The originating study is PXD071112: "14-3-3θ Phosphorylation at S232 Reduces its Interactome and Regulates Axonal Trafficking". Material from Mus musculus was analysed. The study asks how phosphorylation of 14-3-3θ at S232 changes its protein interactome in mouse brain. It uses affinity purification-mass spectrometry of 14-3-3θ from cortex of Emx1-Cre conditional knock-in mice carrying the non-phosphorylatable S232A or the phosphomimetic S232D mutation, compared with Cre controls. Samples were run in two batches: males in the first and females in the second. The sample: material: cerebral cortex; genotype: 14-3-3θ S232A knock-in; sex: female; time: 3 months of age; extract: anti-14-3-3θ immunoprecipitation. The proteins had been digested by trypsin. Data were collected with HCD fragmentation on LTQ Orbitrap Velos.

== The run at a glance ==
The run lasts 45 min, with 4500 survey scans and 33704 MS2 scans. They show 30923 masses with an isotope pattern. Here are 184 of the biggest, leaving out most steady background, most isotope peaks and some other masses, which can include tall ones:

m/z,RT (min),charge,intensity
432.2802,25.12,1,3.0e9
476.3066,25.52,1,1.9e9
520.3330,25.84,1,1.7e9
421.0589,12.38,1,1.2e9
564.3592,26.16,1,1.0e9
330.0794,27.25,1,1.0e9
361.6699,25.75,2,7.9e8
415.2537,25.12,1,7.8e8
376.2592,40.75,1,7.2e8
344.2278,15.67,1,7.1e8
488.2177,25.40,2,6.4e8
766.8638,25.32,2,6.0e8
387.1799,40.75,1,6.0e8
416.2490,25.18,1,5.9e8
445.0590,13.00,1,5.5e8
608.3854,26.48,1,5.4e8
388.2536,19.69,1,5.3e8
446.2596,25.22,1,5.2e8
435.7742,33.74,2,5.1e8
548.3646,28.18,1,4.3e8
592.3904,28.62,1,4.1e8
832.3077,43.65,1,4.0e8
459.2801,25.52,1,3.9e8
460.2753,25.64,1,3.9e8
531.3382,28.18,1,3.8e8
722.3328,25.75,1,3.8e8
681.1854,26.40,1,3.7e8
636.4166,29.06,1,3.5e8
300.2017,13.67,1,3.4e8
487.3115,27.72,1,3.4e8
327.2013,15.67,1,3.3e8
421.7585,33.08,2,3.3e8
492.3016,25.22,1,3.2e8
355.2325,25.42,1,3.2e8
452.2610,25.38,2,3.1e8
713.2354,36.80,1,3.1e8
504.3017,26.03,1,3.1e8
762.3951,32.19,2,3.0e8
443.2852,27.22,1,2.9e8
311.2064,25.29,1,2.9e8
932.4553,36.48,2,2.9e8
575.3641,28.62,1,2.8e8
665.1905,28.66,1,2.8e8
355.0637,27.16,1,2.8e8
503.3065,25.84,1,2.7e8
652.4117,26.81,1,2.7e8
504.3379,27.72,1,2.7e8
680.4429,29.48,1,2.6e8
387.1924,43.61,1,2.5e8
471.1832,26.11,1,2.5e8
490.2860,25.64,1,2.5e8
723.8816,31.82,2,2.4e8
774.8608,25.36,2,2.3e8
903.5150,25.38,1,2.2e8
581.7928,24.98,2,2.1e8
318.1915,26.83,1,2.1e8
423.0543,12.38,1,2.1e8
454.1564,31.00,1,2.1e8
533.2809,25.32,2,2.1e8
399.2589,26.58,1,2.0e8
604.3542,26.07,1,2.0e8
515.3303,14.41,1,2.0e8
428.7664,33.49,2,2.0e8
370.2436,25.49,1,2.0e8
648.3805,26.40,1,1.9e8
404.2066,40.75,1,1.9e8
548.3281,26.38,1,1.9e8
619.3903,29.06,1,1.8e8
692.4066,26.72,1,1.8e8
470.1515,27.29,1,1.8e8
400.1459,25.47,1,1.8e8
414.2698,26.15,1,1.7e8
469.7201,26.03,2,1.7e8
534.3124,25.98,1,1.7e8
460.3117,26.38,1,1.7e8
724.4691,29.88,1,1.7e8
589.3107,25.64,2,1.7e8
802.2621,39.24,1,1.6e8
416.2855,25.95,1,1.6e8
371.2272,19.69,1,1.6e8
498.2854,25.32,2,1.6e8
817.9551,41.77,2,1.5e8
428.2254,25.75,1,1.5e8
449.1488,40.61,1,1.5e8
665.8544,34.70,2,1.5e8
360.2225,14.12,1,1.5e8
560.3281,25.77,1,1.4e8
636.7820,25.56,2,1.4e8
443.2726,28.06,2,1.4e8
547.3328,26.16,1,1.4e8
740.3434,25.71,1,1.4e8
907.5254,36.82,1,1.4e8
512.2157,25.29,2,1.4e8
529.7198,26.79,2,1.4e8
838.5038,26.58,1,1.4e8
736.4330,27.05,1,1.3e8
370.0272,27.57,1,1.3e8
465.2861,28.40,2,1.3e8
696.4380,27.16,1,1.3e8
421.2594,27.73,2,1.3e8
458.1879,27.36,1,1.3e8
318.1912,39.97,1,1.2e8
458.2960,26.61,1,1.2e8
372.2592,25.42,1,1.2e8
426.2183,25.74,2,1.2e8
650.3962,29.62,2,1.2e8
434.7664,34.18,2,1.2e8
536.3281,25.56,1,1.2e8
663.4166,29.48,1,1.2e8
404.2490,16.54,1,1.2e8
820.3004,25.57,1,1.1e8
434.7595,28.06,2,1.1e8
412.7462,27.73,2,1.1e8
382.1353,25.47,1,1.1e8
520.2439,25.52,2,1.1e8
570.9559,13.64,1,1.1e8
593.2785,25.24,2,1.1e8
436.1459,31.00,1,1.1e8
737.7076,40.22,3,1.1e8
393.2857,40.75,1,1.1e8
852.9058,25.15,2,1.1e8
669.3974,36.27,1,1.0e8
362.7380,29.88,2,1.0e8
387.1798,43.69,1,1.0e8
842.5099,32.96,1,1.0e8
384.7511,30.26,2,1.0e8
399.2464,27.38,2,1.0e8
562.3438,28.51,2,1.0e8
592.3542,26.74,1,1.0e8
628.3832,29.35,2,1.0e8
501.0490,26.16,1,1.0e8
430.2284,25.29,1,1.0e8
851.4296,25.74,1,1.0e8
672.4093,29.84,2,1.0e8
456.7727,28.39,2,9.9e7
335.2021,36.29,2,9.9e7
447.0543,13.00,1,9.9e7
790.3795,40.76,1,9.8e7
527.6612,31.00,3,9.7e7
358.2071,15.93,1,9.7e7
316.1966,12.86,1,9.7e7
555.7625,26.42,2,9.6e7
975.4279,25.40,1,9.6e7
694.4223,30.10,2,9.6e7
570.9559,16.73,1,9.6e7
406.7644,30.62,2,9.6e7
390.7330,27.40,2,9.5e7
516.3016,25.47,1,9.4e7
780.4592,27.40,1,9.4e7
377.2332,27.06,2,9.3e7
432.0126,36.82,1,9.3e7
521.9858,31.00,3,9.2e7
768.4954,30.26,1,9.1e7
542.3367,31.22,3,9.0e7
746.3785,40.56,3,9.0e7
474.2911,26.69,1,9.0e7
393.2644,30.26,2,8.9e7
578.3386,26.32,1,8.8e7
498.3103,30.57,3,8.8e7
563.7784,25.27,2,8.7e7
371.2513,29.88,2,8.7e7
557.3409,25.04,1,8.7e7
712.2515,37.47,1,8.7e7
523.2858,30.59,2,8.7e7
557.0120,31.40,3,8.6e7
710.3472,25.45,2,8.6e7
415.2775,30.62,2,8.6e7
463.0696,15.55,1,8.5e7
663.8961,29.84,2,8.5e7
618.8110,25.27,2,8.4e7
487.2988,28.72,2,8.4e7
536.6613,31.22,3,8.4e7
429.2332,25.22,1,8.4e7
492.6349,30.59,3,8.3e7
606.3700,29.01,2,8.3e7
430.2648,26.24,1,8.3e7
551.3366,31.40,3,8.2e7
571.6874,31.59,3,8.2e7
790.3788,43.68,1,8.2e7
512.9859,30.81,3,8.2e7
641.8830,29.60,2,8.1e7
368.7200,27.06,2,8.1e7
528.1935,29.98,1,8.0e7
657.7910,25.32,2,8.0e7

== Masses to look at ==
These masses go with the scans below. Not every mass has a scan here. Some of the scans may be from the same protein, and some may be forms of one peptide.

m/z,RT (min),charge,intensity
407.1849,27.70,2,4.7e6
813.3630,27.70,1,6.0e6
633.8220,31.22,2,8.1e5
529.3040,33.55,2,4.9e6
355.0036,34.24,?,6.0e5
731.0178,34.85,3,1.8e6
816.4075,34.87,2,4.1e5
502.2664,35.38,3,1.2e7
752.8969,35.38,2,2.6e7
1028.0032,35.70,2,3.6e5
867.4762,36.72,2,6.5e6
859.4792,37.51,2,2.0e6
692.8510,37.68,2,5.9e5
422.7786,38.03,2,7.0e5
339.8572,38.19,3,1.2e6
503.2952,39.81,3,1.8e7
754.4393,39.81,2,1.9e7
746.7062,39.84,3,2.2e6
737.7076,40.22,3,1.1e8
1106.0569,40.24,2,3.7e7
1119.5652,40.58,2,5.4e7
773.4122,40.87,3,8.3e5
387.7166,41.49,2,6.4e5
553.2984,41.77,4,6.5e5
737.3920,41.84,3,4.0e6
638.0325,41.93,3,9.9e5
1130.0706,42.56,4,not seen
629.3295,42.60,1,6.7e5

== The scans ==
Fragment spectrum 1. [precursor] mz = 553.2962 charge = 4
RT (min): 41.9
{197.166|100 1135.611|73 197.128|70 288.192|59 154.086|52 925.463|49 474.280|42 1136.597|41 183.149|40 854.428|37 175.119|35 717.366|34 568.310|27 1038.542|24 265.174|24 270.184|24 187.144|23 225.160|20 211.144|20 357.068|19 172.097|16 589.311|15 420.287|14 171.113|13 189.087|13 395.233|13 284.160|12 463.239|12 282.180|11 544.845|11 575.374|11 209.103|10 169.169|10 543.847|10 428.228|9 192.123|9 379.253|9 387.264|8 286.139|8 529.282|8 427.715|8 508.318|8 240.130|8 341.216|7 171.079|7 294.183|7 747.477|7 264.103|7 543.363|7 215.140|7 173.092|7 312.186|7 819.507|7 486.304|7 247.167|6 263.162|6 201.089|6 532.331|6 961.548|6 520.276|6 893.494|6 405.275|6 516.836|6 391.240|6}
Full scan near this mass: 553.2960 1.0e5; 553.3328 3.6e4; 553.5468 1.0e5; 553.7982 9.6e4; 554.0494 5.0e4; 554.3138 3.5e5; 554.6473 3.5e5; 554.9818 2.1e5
Identified fragments: no ion series assigned
Shortlist: none found

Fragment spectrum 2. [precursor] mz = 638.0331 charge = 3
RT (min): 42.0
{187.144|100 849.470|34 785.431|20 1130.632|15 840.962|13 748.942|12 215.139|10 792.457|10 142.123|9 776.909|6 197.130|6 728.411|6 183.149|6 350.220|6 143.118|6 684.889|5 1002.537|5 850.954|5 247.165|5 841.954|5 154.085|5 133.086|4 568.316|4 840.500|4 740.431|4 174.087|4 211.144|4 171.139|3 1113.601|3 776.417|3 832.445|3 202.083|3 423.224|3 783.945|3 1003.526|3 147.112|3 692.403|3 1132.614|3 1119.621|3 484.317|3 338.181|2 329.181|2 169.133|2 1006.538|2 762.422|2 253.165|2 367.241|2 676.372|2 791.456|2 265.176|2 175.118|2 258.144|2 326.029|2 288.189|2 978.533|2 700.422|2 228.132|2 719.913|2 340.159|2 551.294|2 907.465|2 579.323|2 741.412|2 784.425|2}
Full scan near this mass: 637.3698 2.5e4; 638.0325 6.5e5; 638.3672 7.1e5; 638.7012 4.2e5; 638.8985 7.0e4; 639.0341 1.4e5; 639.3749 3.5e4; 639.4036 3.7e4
Identified fragments: {"147.112": "y1 +K", "423.224": "y3 +FE", "579.323": "y4 +R", "692.403": "y5 +I", "1130.632": "y9", "700.422": "y11++ +LR", "748.942": "y12++ +P", "792.457": "y13++ +S", "849.470": "y14++ +N", "215.139": "b2 +TI", "329.181": "b3 +N", "258.144": "y2-H2O", "1113.601": "y9-NH3", "740.431": "y12-NH3++", "783.945": "y13-NH3++", "840.962": "y14-NH3++", "197.130": "b2-H2O", "187.144": "a2", "174.087": "internal NS-CO", "183.149": "internal PL-CO", "202.083": "internal NS", "211.144": "internal PL", "340.159": "internal PNQ"}
Shortlist: {"TINSPLRPNQVIRFEK": "99%"}

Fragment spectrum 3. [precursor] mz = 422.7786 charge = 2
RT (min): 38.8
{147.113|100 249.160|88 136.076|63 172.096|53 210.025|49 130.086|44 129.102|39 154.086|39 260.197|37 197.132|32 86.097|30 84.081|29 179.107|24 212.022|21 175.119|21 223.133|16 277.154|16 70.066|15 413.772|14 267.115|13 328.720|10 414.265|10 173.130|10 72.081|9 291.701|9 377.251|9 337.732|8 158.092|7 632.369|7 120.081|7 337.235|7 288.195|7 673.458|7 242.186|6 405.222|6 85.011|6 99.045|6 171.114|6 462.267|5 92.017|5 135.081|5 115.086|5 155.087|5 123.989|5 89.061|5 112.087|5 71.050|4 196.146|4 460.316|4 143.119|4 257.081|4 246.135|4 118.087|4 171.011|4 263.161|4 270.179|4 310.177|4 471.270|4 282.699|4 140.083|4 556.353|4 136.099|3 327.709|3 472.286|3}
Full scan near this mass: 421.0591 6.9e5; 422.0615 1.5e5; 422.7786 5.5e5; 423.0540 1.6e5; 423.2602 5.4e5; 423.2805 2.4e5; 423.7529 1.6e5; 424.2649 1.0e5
Identified fragments: {"147.113": "y1 +K", "260.197": "y2 +L", "460.316": "y4 +SI", "472.286": "b5", "129.102": "y1-H2O", "130.086": "y1-NH3", "242.186": "y2-H2O", "197.132": "b2-H2O", "413.772": "parent-H2O++", "414.265": "parent-NH3++", "84.081": "imm K-NH3", "86.097": "imm L/I"}
Shortlist: {"TIIGSILK": "50%", "LKTELLK": "40%", "NLRSLLK picked at isotope +1": "5%"}
The evidence is split between these peptides.

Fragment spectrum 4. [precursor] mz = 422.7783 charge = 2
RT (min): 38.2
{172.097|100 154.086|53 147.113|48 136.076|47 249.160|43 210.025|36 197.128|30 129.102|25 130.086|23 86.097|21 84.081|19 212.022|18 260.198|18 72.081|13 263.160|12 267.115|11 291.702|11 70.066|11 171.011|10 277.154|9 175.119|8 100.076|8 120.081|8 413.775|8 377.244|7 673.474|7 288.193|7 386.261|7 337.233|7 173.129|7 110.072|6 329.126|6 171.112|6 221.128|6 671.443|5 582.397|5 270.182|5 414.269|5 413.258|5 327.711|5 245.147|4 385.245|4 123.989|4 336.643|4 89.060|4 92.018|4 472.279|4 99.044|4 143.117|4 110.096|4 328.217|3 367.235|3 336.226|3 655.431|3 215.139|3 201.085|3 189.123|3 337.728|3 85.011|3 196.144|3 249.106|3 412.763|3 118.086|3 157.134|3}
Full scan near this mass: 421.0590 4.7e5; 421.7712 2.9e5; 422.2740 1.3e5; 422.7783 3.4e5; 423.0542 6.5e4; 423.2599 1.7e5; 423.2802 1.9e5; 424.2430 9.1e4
Identified fragments: {"147.113": "y1 +K", "260.198": "y2 +L", "215.139": "b2 +TI", "328.217": "b3 +I", "385.245": "b4 +G", "472.279": "b5 +S", "129.102": "y1-H2O", "130.086": "y1-NH3", "197.128": "b2-H2O", "367.235": "b4-H2O", "413.775": "parent-H2O++", "414.269": "parent-NH3++", "84.081": "imm K-NH3", "86.097": "imm L/I"}
Shortlist: {"TIIGSILK": "98%"}

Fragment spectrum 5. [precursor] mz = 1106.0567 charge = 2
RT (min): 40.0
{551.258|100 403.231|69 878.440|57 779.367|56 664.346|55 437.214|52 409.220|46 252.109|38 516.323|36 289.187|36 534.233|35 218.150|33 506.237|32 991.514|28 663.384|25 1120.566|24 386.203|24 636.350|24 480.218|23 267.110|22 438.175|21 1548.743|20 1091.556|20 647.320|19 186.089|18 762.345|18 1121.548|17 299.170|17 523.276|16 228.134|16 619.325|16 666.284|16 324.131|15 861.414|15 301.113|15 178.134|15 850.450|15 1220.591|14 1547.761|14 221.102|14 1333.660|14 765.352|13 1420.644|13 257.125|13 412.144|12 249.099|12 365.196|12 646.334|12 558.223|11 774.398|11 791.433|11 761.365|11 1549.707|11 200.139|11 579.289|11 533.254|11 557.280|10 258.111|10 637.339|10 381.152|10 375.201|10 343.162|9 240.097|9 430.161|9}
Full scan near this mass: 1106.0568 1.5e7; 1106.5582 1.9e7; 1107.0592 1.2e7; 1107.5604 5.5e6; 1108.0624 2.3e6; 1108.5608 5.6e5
Identified fragments: {"218.150": "y2 +AK", "289.187": "y3 +A", "403.231": "y4 +N", "516.323": "y5 +I", "663.384": "y6 +F", "791.433": "y7 +Q", "1091.556": "y10 +GNE", "1220.591": "y11 +E", "1333.660": "y12 +L", "1547.761": "y14 +DV", "774.398": "y14++", "437.214": "b4", "551.258": "b5 +N", "664.346": "b6 +I", "779.367": "b7 +D", "878.440": "b8 +V", "991.514": "b9 +L", "1120.566": "b10 +E", "1420.644": "b13 +GNE", "1548.743": "b14 +Q", "200.139": "y2-H2O", "386.203": "y4-NH3", "533.254": "b5-H2O", "534.233": "b5-NH3", "646.334": "b6-H2O", "647.320": "b6-NH3", "761.365": "b7-H2O", "762.345": "b7-NH3", "861.414": "b8-NH3", "409.220": "a4", "636.350": "a6", "186.089": "internal NA", "228.134": "internal NI", "249.099": "internal EH-H2O", "252.109": "internal HN", "257.125": "internal NAA", "267.110": "internal EH", "299.170": "internal INA", "301.113": "internal EGN", "324.131": "internal GEH", "343.162": "internal NID", "365.196": "internal HNI", "375.201": "internal FIN", "381.152": "internal EHN", "438.175": "internal GEHN", "480.218": "internal HNID"}
Shortlist: {"LGEHNIDVLEGNEQFINAAK": "99%"}

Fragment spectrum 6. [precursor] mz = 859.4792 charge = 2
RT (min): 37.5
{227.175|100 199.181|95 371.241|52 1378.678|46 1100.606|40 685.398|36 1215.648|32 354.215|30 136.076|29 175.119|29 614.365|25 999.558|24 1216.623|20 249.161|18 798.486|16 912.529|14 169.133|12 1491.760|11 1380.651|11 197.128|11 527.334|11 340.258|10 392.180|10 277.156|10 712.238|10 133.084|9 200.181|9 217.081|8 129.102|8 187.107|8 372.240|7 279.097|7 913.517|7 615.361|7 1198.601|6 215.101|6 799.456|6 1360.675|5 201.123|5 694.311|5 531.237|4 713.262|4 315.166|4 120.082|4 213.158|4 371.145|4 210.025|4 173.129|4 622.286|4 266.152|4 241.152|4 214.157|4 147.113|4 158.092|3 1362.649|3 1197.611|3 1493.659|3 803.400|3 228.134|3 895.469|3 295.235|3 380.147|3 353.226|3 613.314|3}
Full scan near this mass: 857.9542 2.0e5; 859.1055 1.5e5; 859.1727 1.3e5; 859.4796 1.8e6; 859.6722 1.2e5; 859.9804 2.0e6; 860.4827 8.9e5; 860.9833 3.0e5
Identified fragments: {"175.119": "y1 +R", "371.241": "y3 +PV", "527.334": "y5 +GV", "614.365": "y6 +S", "685.398": "y7 +A", "798.486": "y8 +L", "912.529": "y9 +N", "999.558": "y10 +S", "1100.606": "y11 +T", "1215.648": "y12 +D", "1378.678": "y13 +Y", "1491.760": "y14 +I", "227.175": "b2 +LL", "340.258": "b3 +I", "158.092": "y1-NH3", "354.215": "y3-NH3", "1197.611": "y12-H2O", "1198.601": "y12-NH3", "1360.675": "y13-H2O", "199.181": "a2", "169.133": "internal VP-CO", "197.128": "internal VP", "217.081": "internal DT", "228.134": "internal NL", "249.161": "internal IY-CO", "277.156": "internal IY", "279.097": "internal YD", "315.166": "internal SNL", "380.147": "internal YDT", "392.180": "internal IYD", "136.076": "imm Y", "200.181": "a2 M+1"}
Shortlist: {"LLIYDTSNLASGVPVR": "99%"}

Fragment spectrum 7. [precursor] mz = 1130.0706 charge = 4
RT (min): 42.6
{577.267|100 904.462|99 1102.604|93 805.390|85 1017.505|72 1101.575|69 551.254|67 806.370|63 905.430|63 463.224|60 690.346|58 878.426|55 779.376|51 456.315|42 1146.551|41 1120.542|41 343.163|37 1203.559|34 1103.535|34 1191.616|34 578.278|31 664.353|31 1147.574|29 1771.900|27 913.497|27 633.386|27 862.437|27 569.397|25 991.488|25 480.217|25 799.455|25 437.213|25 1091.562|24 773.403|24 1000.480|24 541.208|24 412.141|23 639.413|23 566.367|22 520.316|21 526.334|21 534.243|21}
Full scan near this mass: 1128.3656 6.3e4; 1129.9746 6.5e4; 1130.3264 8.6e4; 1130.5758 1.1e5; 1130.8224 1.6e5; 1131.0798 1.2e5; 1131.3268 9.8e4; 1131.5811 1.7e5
Identified fragments: {"520.316": "y4", "633.386": "y5 +I", "1191.616": "y10", "463.224": "b4", "577.267": "b5 +N", "690.346": "b6 +I", "805.390": "b7 +D", "904.462": "b8 +V", "1146.551": "b10 +LE", "456.315": "y4-CH4SO", "569.397": "y5-CH4SO", "1000.480": "b9-NH3", "779.376": "b14-NH3++", "480.217": "internal HNID"}
Shortlist: {"(+26.02)-LGEHNIDVLEGNEQFINAAKIITHPNFNGNTLDNDIM(+15.99)LIK": "40%"}

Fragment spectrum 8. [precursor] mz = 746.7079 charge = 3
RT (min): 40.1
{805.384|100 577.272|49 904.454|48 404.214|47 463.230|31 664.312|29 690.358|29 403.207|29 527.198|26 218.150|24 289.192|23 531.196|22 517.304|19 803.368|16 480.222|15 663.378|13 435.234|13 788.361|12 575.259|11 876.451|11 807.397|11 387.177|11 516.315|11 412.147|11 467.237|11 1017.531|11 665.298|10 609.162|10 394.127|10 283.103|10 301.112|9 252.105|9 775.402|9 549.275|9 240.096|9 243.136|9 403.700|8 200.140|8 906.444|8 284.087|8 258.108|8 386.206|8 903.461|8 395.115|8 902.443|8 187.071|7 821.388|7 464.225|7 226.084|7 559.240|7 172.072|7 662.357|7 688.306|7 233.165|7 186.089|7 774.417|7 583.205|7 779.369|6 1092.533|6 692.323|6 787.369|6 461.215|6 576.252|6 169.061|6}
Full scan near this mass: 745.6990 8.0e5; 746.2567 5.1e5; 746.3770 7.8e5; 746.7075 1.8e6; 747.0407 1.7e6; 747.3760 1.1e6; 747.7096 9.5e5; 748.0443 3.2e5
Identified fragments: {"218.150": "y2 +AK", "463.230": "b4", "577.272": "b5 +N", "690.358": "b6 +I", "903.461": "b8 +NV", "787.369": "b14++", "200.140": "y2-H2O", "775.402": "y7-H2O", "904.454": "y8-H2O", "435.234": "a4", "549.275": "a5", "662.357": "a6", "283.103": "internal EGN-H2O", "301.112": "internal EGN"}
Shortlist: {"(+26.02)-LGEHNINVLEGNEQFVNSAK": "40%"}

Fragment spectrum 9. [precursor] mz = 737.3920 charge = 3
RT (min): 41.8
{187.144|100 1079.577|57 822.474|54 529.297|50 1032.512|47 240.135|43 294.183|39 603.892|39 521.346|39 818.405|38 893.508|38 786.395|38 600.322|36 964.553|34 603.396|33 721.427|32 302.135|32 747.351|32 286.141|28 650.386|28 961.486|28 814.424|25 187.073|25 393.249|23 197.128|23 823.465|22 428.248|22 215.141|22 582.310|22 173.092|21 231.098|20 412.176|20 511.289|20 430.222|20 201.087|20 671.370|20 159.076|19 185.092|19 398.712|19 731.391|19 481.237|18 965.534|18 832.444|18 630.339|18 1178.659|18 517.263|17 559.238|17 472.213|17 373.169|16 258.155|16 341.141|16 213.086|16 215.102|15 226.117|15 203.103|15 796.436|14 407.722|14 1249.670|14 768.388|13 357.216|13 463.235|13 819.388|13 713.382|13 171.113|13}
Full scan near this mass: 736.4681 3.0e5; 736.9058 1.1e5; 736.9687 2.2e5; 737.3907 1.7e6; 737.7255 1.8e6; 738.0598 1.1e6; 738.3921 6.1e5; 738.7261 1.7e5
Identified fragments: {"294.183": "y2 +FK", "393.249": "y3 +V", "197.128": "y3++", "521.346": "y4 +K", "650.386": "y5 +E", "721.427": "y6 +A", "822.474": "y7 +T", "893.508": "y8 +A", "964.553": "y9 +A", "1079.577": "y10 +D", "1178.659": "y11 +V", "1249.670": "y12 +A", "215.141": "b2 +TL", "529.297": "b5 +KGE", "630.339": "b6 +T", "731.391": "b7 +T", "832.444": "b8 +T", "961.486": "b9 +E", "481.237": "b9++", "1032.512": "b10 +A", "511.289": "b5-H2O", "713.382": "b7-H2O", "814.424": "b8-H2O", "407.722": "b8-H2O++", "187.144": "a2", "159.076": "internal GE-CO", "171.113": "internal AV", "173.092": "internal AT", "185.092": "internal TT-H2O", "187.073": "internal GE", "201.087": "internal EA", "203.103": "internal TT", "213.086": "internal ET-H2O", "215.102": "internal VD", "231.098": "internal ET", "286.141": "internal AVD", "302.135": "internal TEA", "357.216": "internal EKV", "373.169": "internal ATAE", "428.248": "internal LKGE"}
Shortlist: {"TLKGETTTEAVDAATAEKVFK": "99%"}

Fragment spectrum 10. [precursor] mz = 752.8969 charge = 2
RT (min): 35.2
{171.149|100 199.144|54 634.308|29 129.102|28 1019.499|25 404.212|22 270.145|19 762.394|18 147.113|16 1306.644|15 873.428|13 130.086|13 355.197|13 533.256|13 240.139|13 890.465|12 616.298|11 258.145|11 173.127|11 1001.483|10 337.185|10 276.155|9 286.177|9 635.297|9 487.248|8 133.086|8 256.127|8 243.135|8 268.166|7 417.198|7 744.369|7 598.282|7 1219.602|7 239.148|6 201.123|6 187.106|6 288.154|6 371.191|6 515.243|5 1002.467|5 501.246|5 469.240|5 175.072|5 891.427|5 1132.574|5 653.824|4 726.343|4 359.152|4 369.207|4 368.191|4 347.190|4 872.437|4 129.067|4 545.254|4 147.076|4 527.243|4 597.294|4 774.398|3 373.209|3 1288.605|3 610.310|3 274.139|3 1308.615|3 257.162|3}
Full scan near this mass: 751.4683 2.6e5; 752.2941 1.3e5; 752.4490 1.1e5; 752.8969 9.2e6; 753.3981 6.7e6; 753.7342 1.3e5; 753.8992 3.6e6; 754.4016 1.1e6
Identified fragments: {"147.113": "y1 +K", "276.155": "y2 +E", "347.190": "y3 +A", "404.212": "y4 +G", "533.256": "y5 +E", "634.308": "y6 +T", "762.394": "y7 +K", "890.465": "y8 +Q", "1019.499": "y9 +E", "1132.574": "y10 +I", "1219.602": "y11 +S", "610.310": "y11++", "1306.644": "y12 +S", "653.824": "y12++", "199.144": "b2 +VV", "286.177": "b3 +S", "373.209": "b4 +S", "129.102": "y1-H2O", "130.086": "y1-NH3", "258.145": "y2-H2O", "515.243": "y5-H2O", "616.298": "y6-H2O", "872.437": "y8-H2O", "873.428": "y8-NH3", "1001.483": "y9-H2O", "1002.467": "y9-NH3", "501.246": "y9-H2O++", "268.166": "b3-H2O", "355.197": "b4-H2O", "171.149": "a2", "744.369": "parent-NH3++", "129.067": "internal GA", "147.076": "internal SS-CO", "173.127": "internal SI-CO", "175.072": "internal SS", "187.106": "internal VS", "201.123": "internal SI", "243.135": "internal IE", "256.127": "internal VSS-H2O", "257.162": "internal QK", "270.145": "internal SSI-H2O", "274.139": "internal VSS", "288.154": "internal SSI", "371.191": "internal IEQ", "417.198": "internal SSIE", "487.248": "internal EQKT"}
Shortlist: {"VVSSIEQKTEGAEK": "99%"}

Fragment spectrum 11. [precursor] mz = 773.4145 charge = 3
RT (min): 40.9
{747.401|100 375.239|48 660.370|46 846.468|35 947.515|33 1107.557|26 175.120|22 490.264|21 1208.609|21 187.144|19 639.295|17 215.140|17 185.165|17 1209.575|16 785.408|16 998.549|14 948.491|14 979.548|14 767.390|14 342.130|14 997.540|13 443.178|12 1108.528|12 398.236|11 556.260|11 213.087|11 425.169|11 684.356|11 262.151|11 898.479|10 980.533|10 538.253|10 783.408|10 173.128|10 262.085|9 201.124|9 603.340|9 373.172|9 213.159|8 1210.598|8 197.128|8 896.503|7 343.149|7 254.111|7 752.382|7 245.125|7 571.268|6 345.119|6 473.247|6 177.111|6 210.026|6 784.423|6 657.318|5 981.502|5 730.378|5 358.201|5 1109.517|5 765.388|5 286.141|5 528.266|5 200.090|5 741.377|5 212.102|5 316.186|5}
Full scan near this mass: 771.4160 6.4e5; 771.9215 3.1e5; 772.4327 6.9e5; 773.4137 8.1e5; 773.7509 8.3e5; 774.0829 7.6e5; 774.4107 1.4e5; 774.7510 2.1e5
Identified fragments: no ion series assigned
Shortlist: not identified

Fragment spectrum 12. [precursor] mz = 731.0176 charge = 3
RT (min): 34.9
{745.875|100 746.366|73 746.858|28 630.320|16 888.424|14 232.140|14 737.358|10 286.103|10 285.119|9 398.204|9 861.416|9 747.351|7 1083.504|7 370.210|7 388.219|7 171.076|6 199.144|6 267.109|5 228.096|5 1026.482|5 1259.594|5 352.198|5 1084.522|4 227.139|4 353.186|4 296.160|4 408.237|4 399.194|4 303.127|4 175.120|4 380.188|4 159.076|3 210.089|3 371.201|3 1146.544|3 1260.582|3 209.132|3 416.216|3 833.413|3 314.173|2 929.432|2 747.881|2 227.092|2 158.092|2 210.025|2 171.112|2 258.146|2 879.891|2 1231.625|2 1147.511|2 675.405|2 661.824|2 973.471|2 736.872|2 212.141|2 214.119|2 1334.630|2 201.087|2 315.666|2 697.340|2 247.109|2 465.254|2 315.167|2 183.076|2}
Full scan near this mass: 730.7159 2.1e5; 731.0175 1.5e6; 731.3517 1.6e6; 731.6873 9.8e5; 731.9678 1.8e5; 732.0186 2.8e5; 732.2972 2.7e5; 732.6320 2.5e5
Identified fragments: {"175.120": "y1 +R", "232.140": "y2 +G", "630.320": "y6", "315.666": "y6++", "380.188": "y7++ +E", "929.432": "y9 +P(+15.99)G", "1026.482": "y10 +P", "1083.504": "y11 +G", "697.340": "y14++ +GPR", "745.875": "y15++ +P", "888.424": "y18++ +P(+15.99)GD", "973.471": "y20++ +GL", "159.076": "b2 +GT", "303.127": "b4 +SG", "416.216": "b5 +L", "158.092": "y1-NH3", "736.872": "y15-H2O++", "737.358": "y15-NH3++", "879.891": "y18-NH3++", "228.096": "b3-H2O", "285.119": "b4-H2O", "398.204": "b5-H2O", "388.219": "a5", "171.076": "internal P(+15.99)G", "171.112": "internal GL", "199.144": "internal LP(+15.99)-CO", "227.139": "internal LP(+15.99)", "258.146": "internal SGL", "286.103": "internal P(+15.99)GD", "408.237": "internal PGPR", "465.254": "internal PGPRG"}
Shortlist: {"GTSGLP(+15.99)GDPGPRGPP(+15.99)GEP(+15.99)GVEGR": "70%"}

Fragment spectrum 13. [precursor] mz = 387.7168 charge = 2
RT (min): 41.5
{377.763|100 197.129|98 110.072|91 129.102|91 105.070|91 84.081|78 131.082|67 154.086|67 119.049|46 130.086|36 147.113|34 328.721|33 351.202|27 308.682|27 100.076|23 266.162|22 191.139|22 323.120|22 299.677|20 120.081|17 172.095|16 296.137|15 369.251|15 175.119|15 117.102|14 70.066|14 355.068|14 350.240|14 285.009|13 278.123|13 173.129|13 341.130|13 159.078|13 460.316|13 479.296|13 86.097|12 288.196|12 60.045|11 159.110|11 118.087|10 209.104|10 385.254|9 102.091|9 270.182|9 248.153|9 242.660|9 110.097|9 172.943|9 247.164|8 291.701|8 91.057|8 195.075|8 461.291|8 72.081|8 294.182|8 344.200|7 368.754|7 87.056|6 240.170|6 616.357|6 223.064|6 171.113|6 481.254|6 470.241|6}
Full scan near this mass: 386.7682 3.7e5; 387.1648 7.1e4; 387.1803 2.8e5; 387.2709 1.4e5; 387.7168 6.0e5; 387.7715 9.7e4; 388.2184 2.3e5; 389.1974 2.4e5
Identified fragments: {"147.113": "y1 +K", "294.182": "y2 +F", "351.202": "y3 +G", "479.296": "y4 +K", "616.357": "y5 +H", "308.682": "y5++", "344.200": "y6++ +A", "159.078": "b2 +SA", "296.137": "b3 +H", "481.254": "b5 +KG", "129.102": "y1-H2O", "130.086": "y1-NH3", "461.291": "y4-H2O", "278.123": "b3-H2O", "60.045": "a1", "131.082": "a2", "84.081": "imm K-NH3", "110.072": "imm H", "120.081": "imm F"}
Shortlist: {"SAHKGFK": "99%"}

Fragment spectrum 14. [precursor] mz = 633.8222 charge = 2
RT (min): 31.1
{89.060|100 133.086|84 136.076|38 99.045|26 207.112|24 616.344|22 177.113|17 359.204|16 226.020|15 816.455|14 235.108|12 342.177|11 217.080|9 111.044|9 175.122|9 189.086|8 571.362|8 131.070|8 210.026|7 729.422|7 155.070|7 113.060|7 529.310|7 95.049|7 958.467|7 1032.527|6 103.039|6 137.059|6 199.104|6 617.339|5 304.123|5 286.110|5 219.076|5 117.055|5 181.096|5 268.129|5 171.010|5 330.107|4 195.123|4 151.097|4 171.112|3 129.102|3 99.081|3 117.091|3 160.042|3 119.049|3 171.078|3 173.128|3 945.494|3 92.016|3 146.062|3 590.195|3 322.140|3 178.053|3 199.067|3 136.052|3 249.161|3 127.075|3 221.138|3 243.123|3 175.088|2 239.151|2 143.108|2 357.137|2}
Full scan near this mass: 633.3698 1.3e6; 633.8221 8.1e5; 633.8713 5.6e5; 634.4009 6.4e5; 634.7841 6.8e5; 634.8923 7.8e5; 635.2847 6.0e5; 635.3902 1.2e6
Identified fragments: {"175.122": "y1 +R", "359.204": "y3 +PS", "529.310": "y5 +GI", "616.344": "y6 +S", "729.422": "y7 +I", "816.455": "y8 +S", "945.494": "y9 +E", "1032.527": "y10 +S", "235.108": "b2 +YA", "322.140": "b3 +S", "342.177": "y3-NH3", "207.112": "a2", "136.076": "imm Y"}
Shortlist: {"YASESISGIPSR": "99%"}

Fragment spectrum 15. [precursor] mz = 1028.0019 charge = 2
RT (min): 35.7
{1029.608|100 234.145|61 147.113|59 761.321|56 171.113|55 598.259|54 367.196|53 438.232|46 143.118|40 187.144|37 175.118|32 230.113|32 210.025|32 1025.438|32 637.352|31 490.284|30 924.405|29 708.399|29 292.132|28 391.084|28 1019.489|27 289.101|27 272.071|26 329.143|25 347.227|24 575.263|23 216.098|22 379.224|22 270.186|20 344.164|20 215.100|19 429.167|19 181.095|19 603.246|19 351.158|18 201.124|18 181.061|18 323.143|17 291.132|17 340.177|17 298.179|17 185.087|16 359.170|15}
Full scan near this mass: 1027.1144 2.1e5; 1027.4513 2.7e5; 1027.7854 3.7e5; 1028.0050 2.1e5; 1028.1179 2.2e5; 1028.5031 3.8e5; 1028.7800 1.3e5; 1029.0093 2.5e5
Identified fragments: {"147.113": "y1 +K", "234.145": "y2 +S", "347.227": "y3 +I", "490.284": "y4 +E(+14.02)", "637.352": "y5 +F", "708.399": "y6 +A", "171.113": "b2 +GI", "270.186": "b3 +V", "367.196": "b4-H2O", "143.118": "a2", "1019.489": "parent-NH3++", "329.143": "internal QEA"}
Shortlist: {"GIVDQSQQAYQEAFE(+14.02)ISK": "40%"}

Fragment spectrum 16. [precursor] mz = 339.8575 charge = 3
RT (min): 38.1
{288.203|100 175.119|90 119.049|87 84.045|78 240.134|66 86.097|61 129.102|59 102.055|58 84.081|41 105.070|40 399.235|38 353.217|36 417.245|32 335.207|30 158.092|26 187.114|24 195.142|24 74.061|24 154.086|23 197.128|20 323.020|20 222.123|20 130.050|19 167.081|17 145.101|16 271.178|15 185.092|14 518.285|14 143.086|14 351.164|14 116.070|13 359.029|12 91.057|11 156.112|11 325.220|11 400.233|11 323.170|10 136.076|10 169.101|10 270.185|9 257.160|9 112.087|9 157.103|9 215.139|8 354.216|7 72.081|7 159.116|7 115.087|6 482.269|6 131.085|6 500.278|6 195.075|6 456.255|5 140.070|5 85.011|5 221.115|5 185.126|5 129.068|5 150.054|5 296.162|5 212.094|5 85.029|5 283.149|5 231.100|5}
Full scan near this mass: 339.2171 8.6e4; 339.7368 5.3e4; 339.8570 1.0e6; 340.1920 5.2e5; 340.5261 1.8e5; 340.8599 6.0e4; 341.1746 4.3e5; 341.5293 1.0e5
Identified fragments: {"175.119": "y1 +R", "288.203": "y2 +L", "417.245": "y3 +E", "518.285": "y4 +T", "500.278": "b4", "158.092": "y1-NH3", "271.178": "y2-NH3", "399.235": "y3-H2O", "240.134": "b2-H2O", "353.217": "b3-H2O", "102.055": "a1", "74.061": "imm T", "84.045": "imm E-H2O", "84.081": "imm K-NH3", "86.097": "imm L/I", "112.087": "imm R-NH3"}
Shortlist: {"EKIETELR": "75%"}

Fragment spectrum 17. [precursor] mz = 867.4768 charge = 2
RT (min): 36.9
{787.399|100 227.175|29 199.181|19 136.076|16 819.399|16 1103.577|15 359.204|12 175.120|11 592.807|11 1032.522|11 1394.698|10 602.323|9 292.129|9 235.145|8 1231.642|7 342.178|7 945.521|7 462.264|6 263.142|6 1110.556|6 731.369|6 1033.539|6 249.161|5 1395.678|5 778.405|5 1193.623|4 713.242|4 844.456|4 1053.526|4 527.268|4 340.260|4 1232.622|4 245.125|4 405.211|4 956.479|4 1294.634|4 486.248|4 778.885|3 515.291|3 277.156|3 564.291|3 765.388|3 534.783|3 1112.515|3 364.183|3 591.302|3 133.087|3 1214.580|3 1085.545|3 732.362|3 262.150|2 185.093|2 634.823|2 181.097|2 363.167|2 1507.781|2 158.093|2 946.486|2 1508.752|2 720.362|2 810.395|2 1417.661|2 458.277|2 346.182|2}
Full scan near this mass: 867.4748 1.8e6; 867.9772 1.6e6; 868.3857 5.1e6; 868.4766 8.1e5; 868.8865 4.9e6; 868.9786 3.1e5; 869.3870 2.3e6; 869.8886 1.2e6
Identified fragments: {"175.120": "y1 +R", "1231.642": "y12", "1394.698": "y13 +Y", "1507.781": "y14 +I", "227.175": "b2 +LL", "340.260": "b3 +I", "1033.539": "b9", "158.093": "y1-NH3", "1214.580": "y12-NH3", "199.181": "a2", "136.076": "imm Y"}
Shortlist: {"LLIYDTSNLASGVP(+15.99)VR": "30%"}

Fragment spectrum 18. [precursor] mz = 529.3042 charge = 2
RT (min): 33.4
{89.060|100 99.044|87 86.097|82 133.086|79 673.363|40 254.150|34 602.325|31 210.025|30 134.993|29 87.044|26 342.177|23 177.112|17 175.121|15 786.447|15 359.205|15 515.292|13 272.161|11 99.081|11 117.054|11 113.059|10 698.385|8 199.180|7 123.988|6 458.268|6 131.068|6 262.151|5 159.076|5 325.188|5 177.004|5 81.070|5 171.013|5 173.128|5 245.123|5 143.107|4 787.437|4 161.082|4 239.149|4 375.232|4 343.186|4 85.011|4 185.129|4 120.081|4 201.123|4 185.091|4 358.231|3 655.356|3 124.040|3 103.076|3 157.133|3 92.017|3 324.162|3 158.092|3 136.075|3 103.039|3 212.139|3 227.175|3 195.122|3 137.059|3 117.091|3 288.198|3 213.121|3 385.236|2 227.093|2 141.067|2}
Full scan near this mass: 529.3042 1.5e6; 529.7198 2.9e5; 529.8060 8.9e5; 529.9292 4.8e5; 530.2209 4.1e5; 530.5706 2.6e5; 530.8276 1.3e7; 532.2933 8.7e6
Identified fragments: {"175.121": "y1 +R", "262.151": "y2 +S", "359.205": "y3 +P", "458.268": "y4 +V", "515.292": "y5 +G", "272.161": "b5++", "158.092": "y1-NH3", "245.123": "y2-NH3", "342.177": "y3-NH3", "212.139": "b2-H2O", "213.121": "b2-NH3", "254.150": "internal GVP", "86.097": "imm L/I"}
Shortlist: {"KTLAEGVPSR": "65%"}

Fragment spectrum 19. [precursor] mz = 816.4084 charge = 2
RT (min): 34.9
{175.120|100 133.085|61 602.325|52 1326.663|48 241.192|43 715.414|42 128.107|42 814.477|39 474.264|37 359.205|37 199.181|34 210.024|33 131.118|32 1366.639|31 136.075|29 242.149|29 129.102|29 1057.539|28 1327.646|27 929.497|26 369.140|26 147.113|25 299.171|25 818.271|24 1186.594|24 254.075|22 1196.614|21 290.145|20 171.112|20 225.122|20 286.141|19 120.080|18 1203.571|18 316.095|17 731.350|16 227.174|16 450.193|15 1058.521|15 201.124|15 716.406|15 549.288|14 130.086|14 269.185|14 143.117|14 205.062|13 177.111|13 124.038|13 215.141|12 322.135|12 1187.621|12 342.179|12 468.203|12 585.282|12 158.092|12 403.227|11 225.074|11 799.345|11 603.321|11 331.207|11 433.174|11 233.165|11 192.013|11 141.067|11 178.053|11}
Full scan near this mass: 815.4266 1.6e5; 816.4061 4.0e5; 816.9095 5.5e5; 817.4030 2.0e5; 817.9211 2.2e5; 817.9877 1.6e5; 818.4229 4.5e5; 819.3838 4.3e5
Identified fragments: {"175.120": "y1 +R", "290.145": "y2 +D", "403.227": "y3 +I", "474.264": "y4 +A", "602.325": "y5 +Q", "715.414": "y6 +L", "814.477": "y7 +V", "929.497": "y8 +D", "1186.594": "y10 +EQ", "242.149": "b2 +LQ", "299.171": "b3 +G", "158.092": "y1-NH3", "585.282": "y10-NH3++", "1326.663": "y12-CH4SO", "225.122": "b2-NH3"}
Shortlist: {"LQGM(+15.99)EQDVLQAIDR": "99%"}

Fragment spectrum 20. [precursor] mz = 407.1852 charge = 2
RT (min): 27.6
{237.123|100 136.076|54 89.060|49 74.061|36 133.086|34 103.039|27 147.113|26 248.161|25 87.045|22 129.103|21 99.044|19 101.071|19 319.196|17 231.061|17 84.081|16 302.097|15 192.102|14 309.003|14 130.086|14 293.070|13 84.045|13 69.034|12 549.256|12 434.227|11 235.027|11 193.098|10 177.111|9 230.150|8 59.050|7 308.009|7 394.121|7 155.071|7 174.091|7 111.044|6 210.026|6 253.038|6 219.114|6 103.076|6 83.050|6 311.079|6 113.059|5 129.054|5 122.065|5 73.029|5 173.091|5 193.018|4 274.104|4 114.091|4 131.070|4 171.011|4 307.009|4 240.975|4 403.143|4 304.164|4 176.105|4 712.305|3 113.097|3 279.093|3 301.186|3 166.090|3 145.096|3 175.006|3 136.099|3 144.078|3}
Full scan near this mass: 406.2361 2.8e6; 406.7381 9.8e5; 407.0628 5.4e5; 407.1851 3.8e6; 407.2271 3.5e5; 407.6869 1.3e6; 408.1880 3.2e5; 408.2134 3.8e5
Identified fragments: {"147.113": "y1 +K", "248.161": "y2 +T", "319.196": "y3 +A", "434.227": "y4 +D", "549.256": "y5 +D", "712.305": "y6 +Y", "129.103": "y1-H2O", "130.086": "y1-NH3", "230.150": "y2-H2O", "301.186": "y3-H2O", "74.061": "a1", "237.123": "a2", "302.097": "internal DDA", "84.081": "imm K-NH3", "136.076": "imm Y"}
Shortlist: {"TYDDATK": "99%"}

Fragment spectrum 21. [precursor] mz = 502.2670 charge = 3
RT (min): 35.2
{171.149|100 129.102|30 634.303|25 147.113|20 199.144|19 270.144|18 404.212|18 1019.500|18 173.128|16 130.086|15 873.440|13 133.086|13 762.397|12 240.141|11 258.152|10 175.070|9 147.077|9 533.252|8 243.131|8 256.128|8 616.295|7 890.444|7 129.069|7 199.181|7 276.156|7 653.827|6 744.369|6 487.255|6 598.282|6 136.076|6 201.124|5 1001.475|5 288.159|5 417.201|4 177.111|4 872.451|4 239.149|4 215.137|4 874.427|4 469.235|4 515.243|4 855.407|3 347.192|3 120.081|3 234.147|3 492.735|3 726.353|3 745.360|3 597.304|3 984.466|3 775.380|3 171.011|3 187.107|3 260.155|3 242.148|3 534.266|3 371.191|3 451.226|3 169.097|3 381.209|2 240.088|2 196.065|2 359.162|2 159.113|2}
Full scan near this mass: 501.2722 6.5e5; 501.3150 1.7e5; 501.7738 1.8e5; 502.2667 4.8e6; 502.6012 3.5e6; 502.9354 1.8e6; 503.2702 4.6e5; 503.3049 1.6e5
Same neutral mass as scan 10, in a different charge state and at about the same time. The peaks in common include scan 10's y2, y3, y4, y5, y6, y7, y9 and y12++.
Identified fragments: {"147.113": "y1 +K", "276.156": "y2 +E", "347.192": "y3 +A", "404.212": "y4 +G", "533.252": "y5 +E", "634.303": "y6 +T", "762.397": "y7 +K", "1019.500": "y9 +EQ", "653.827": "y12++ +SSI", "199.144": "b2 +VV", "129.102": "y1-H2O", "130.086": "y1-NH3", "515.243": "y5-H2O", "616.295": "y6-H2O", "872.451": "y8-H2O", "171.149": "a2", "147.077": "internal SS-CO", "159.113": "internal VS-CO", "169.097": "internal VS-H2O", "173.128": "internal SI-CO", "175.070": "internal SS", "187.107": "internal VS", "201.124": "internal SI", "215.137": "internal IE-CO", "243.131": "internal IE", "371.191": "internal IEQ"}
Shortlist: {"VVSSIEQKTEGAEK": "99%"}

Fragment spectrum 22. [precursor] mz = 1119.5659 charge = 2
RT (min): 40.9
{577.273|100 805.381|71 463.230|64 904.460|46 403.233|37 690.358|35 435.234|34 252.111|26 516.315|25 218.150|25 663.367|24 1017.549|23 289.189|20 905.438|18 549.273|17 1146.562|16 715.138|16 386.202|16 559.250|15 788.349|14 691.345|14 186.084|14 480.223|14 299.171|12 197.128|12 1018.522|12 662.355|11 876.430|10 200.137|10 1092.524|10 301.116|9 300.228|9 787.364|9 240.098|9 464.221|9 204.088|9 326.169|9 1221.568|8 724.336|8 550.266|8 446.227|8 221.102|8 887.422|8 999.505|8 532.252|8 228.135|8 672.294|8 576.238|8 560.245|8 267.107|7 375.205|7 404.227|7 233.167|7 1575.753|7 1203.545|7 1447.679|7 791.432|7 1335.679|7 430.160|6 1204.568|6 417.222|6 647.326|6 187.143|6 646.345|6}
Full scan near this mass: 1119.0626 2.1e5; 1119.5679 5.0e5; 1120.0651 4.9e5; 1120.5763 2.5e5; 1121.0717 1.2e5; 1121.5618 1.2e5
Identified fragments: {"218.150": "y2 +AK", "197.128": "b2 +(+26.02)-LG", "326.169": "b3 +E", "463.230": "b4 +H", "577.273": "b5 +N", "690.358": "b6 +I", "904.460": "y8-H2O", "905.438": "y8-NH3", "1204.568": "y11-H2O", "560.245": "b5-NH3", "435.234": "a4", "301.116": "internal EGN", "375.205": "internal QFV", "430.160": "internal EGNE"}
Shortlist: {"(+26.02)-LGEHNINVLEGNEQFVNSAK": "40%"}

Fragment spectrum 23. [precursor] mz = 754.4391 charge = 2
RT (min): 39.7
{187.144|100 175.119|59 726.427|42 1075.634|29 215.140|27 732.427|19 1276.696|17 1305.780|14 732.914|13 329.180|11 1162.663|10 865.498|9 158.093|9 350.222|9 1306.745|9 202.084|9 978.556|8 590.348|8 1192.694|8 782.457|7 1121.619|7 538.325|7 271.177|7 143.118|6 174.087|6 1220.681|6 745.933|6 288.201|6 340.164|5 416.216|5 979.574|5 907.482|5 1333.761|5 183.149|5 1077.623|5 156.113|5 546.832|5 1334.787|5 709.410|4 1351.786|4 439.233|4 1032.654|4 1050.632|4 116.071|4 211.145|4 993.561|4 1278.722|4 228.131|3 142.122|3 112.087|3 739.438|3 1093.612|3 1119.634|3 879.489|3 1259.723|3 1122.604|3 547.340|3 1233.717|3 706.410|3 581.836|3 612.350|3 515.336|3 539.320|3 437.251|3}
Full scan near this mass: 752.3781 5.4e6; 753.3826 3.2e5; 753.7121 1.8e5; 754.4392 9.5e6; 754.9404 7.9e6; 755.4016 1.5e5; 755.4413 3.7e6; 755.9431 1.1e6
Relative to scan 2, the neutral mass is about 404.21 Da lighter. Shared peaks include that scan's b2 and b3. Moved by the same mass, divided by the ion's charge: that scan's y9 to 726.427 (y6 here), y12++ to 546.832 (y9++ here), y13++ to 590.348 (y10++ here).
Identified fragments: {"175.119": "y1 +R", "288.201": "y2 +I", "515.336": "y4 +QV", "726.427": "y6 +PN", "546.832": "y9++ +PLR", "590.348": "y10++ +S", "215.140": "b2 +TI", "329.180": "b3 +N", "416.216": "b4 +S", "782.457": "b7 +PLR", "879.489": "b8 +P", "993.561": "b9 +N", "1121.619": "b10 +Q", "1220.681": "b11 +V", "1333.761": "b12 +I", "158.093": "y1-NH3", "271.177": "y2-NH3", "612.350": "y5-NH3", "709.410": "y6-NH3", "865.498": "y7-NH3", "1075.634": "y9-NH3", "538.325": "y9-NH3++", "1162.663": "y10-NH3", "581.836": "y10-NH3++", "1276.696": "y11-NH3", "187.144": "a2", "1093.612": "a10", "745.933": "parent-NH3++", "174.087": "internal NS-CO", "183.149": "internal PL-CO", "202.084": "internal NS", "211.145": "internal PL", "340.164": "internal PNQ", "439.233": "internal PNQV", "112.087": "imm R-NH3"}
Shortlist: {"TINSPLRPNQVIR": "99%"}

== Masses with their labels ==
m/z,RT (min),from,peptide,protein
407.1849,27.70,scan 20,TYDDATK,"spg of Streptococcus sp., a contaminant"
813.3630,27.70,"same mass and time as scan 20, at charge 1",TYDDATK,"spg of Streptococcus sp., a contaminant"
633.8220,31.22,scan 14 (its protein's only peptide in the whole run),YASESISGIPSR,Igkv5-48 (rests on one peptide)
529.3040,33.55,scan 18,KTLAEGVPSR (uncertain),"Igkv12-44, if the peptide is right"
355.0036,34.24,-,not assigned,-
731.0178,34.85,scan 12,GTSGLP(+15.99)GDPGPRGPP(+15.99)GEP(+15.99)GVEGR (uncertain),"C1qc, if the peptide is right"
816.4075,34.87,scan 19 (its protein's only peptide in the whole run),LQGM(+15.99)EQDVLQAIDR,Nckipsd (rests on one peptide)
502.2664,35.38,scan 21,VVSSIEQKTEGAEK,Ywhaz
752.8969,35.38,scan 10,VVSSIEQKTEGAEK,Ywhaz
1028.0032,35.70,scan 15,GIVDQSQQAYQEAFE(+14.02)ISK (only a guess),"Ywhaz, if the peptide is right"
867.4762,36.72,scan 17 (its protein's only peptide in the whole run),LLIYDTSNLASGVP(+15.99)VR (only a guess),"Igkv4-55, if the peptide is right (rests on one peptide)"
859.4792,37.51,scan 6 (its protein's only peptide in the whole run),LLIYDTSNLASGVPVR,Igkv4-55 (rests on one peptide)
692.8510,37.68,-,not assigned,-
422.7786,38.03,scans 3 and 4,TIIGSILK,Mcoln2
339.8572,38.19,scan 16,EKIETELR (uncertain),"Ywhaz, if the peptide is right"
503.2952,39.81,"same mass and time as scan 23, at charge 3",TINSPLRPNQVIR,C1qb
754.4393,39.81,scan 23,TINSPLRPNQVIR,C1qb
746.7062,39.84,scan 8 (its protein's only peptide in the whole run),(+26.02)-LGEHNINVLEGNEQFVNSAK (only a guess),"Try4 (or a close relative), if the peptide is right (rests on one peptide)"
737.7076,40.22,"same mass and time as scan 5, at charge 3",LGEHNIDVLEGNEQFINAAK,"Trypsin (P00761) of Sus scrofa, a contaminant"
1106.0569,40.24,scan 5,LGEHNIDVLEGNEQFINAAK,"Trypsin (P00761) of Sus scrofa, a contaminant"
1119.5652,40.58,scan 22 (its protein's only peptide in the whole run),(+26.02)-LGEHNINVLEGNEQFVNSAK (only a guess),"Try4 (or a close relative), if the peptide is right (rests on one peptide)"
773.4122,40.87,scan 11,not assigned,-
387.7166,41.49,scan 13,SAHKGFK,Mbp (or a close relative)
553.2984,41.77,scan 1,not assigned,-
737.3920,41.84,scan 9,TLKGETTTEAVDAATAEKVFK,"spg of Streptococcus sp., a contaminant"
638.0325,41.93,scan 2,TINSPLRPNQVIRFEK,C1qb
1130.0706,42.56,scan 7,(+26.02)-LGEHNIDVLEGNEQFINAAKIITHPNFNGNTLDNDIM(+15.99)LIK (only a guess),"Trypsin (P00761) of Sus scrofa, a contaminant, if the peptide is right"
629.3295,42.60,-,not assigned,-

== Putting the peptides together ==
- Scans 2 and 23: 2 peptides of Complement C1q subcomponent subunit B (C1qb, P14106). These scans cover residues 127-142 of its 253 residues.
- Scans 9 and 20: 2 peptides of Immunoglobulin G-binding protein G (spg, P06654, Streptococcus sp.), a common contaminant. These scans cover residues 237-257 and 270-276 of its 448 residues.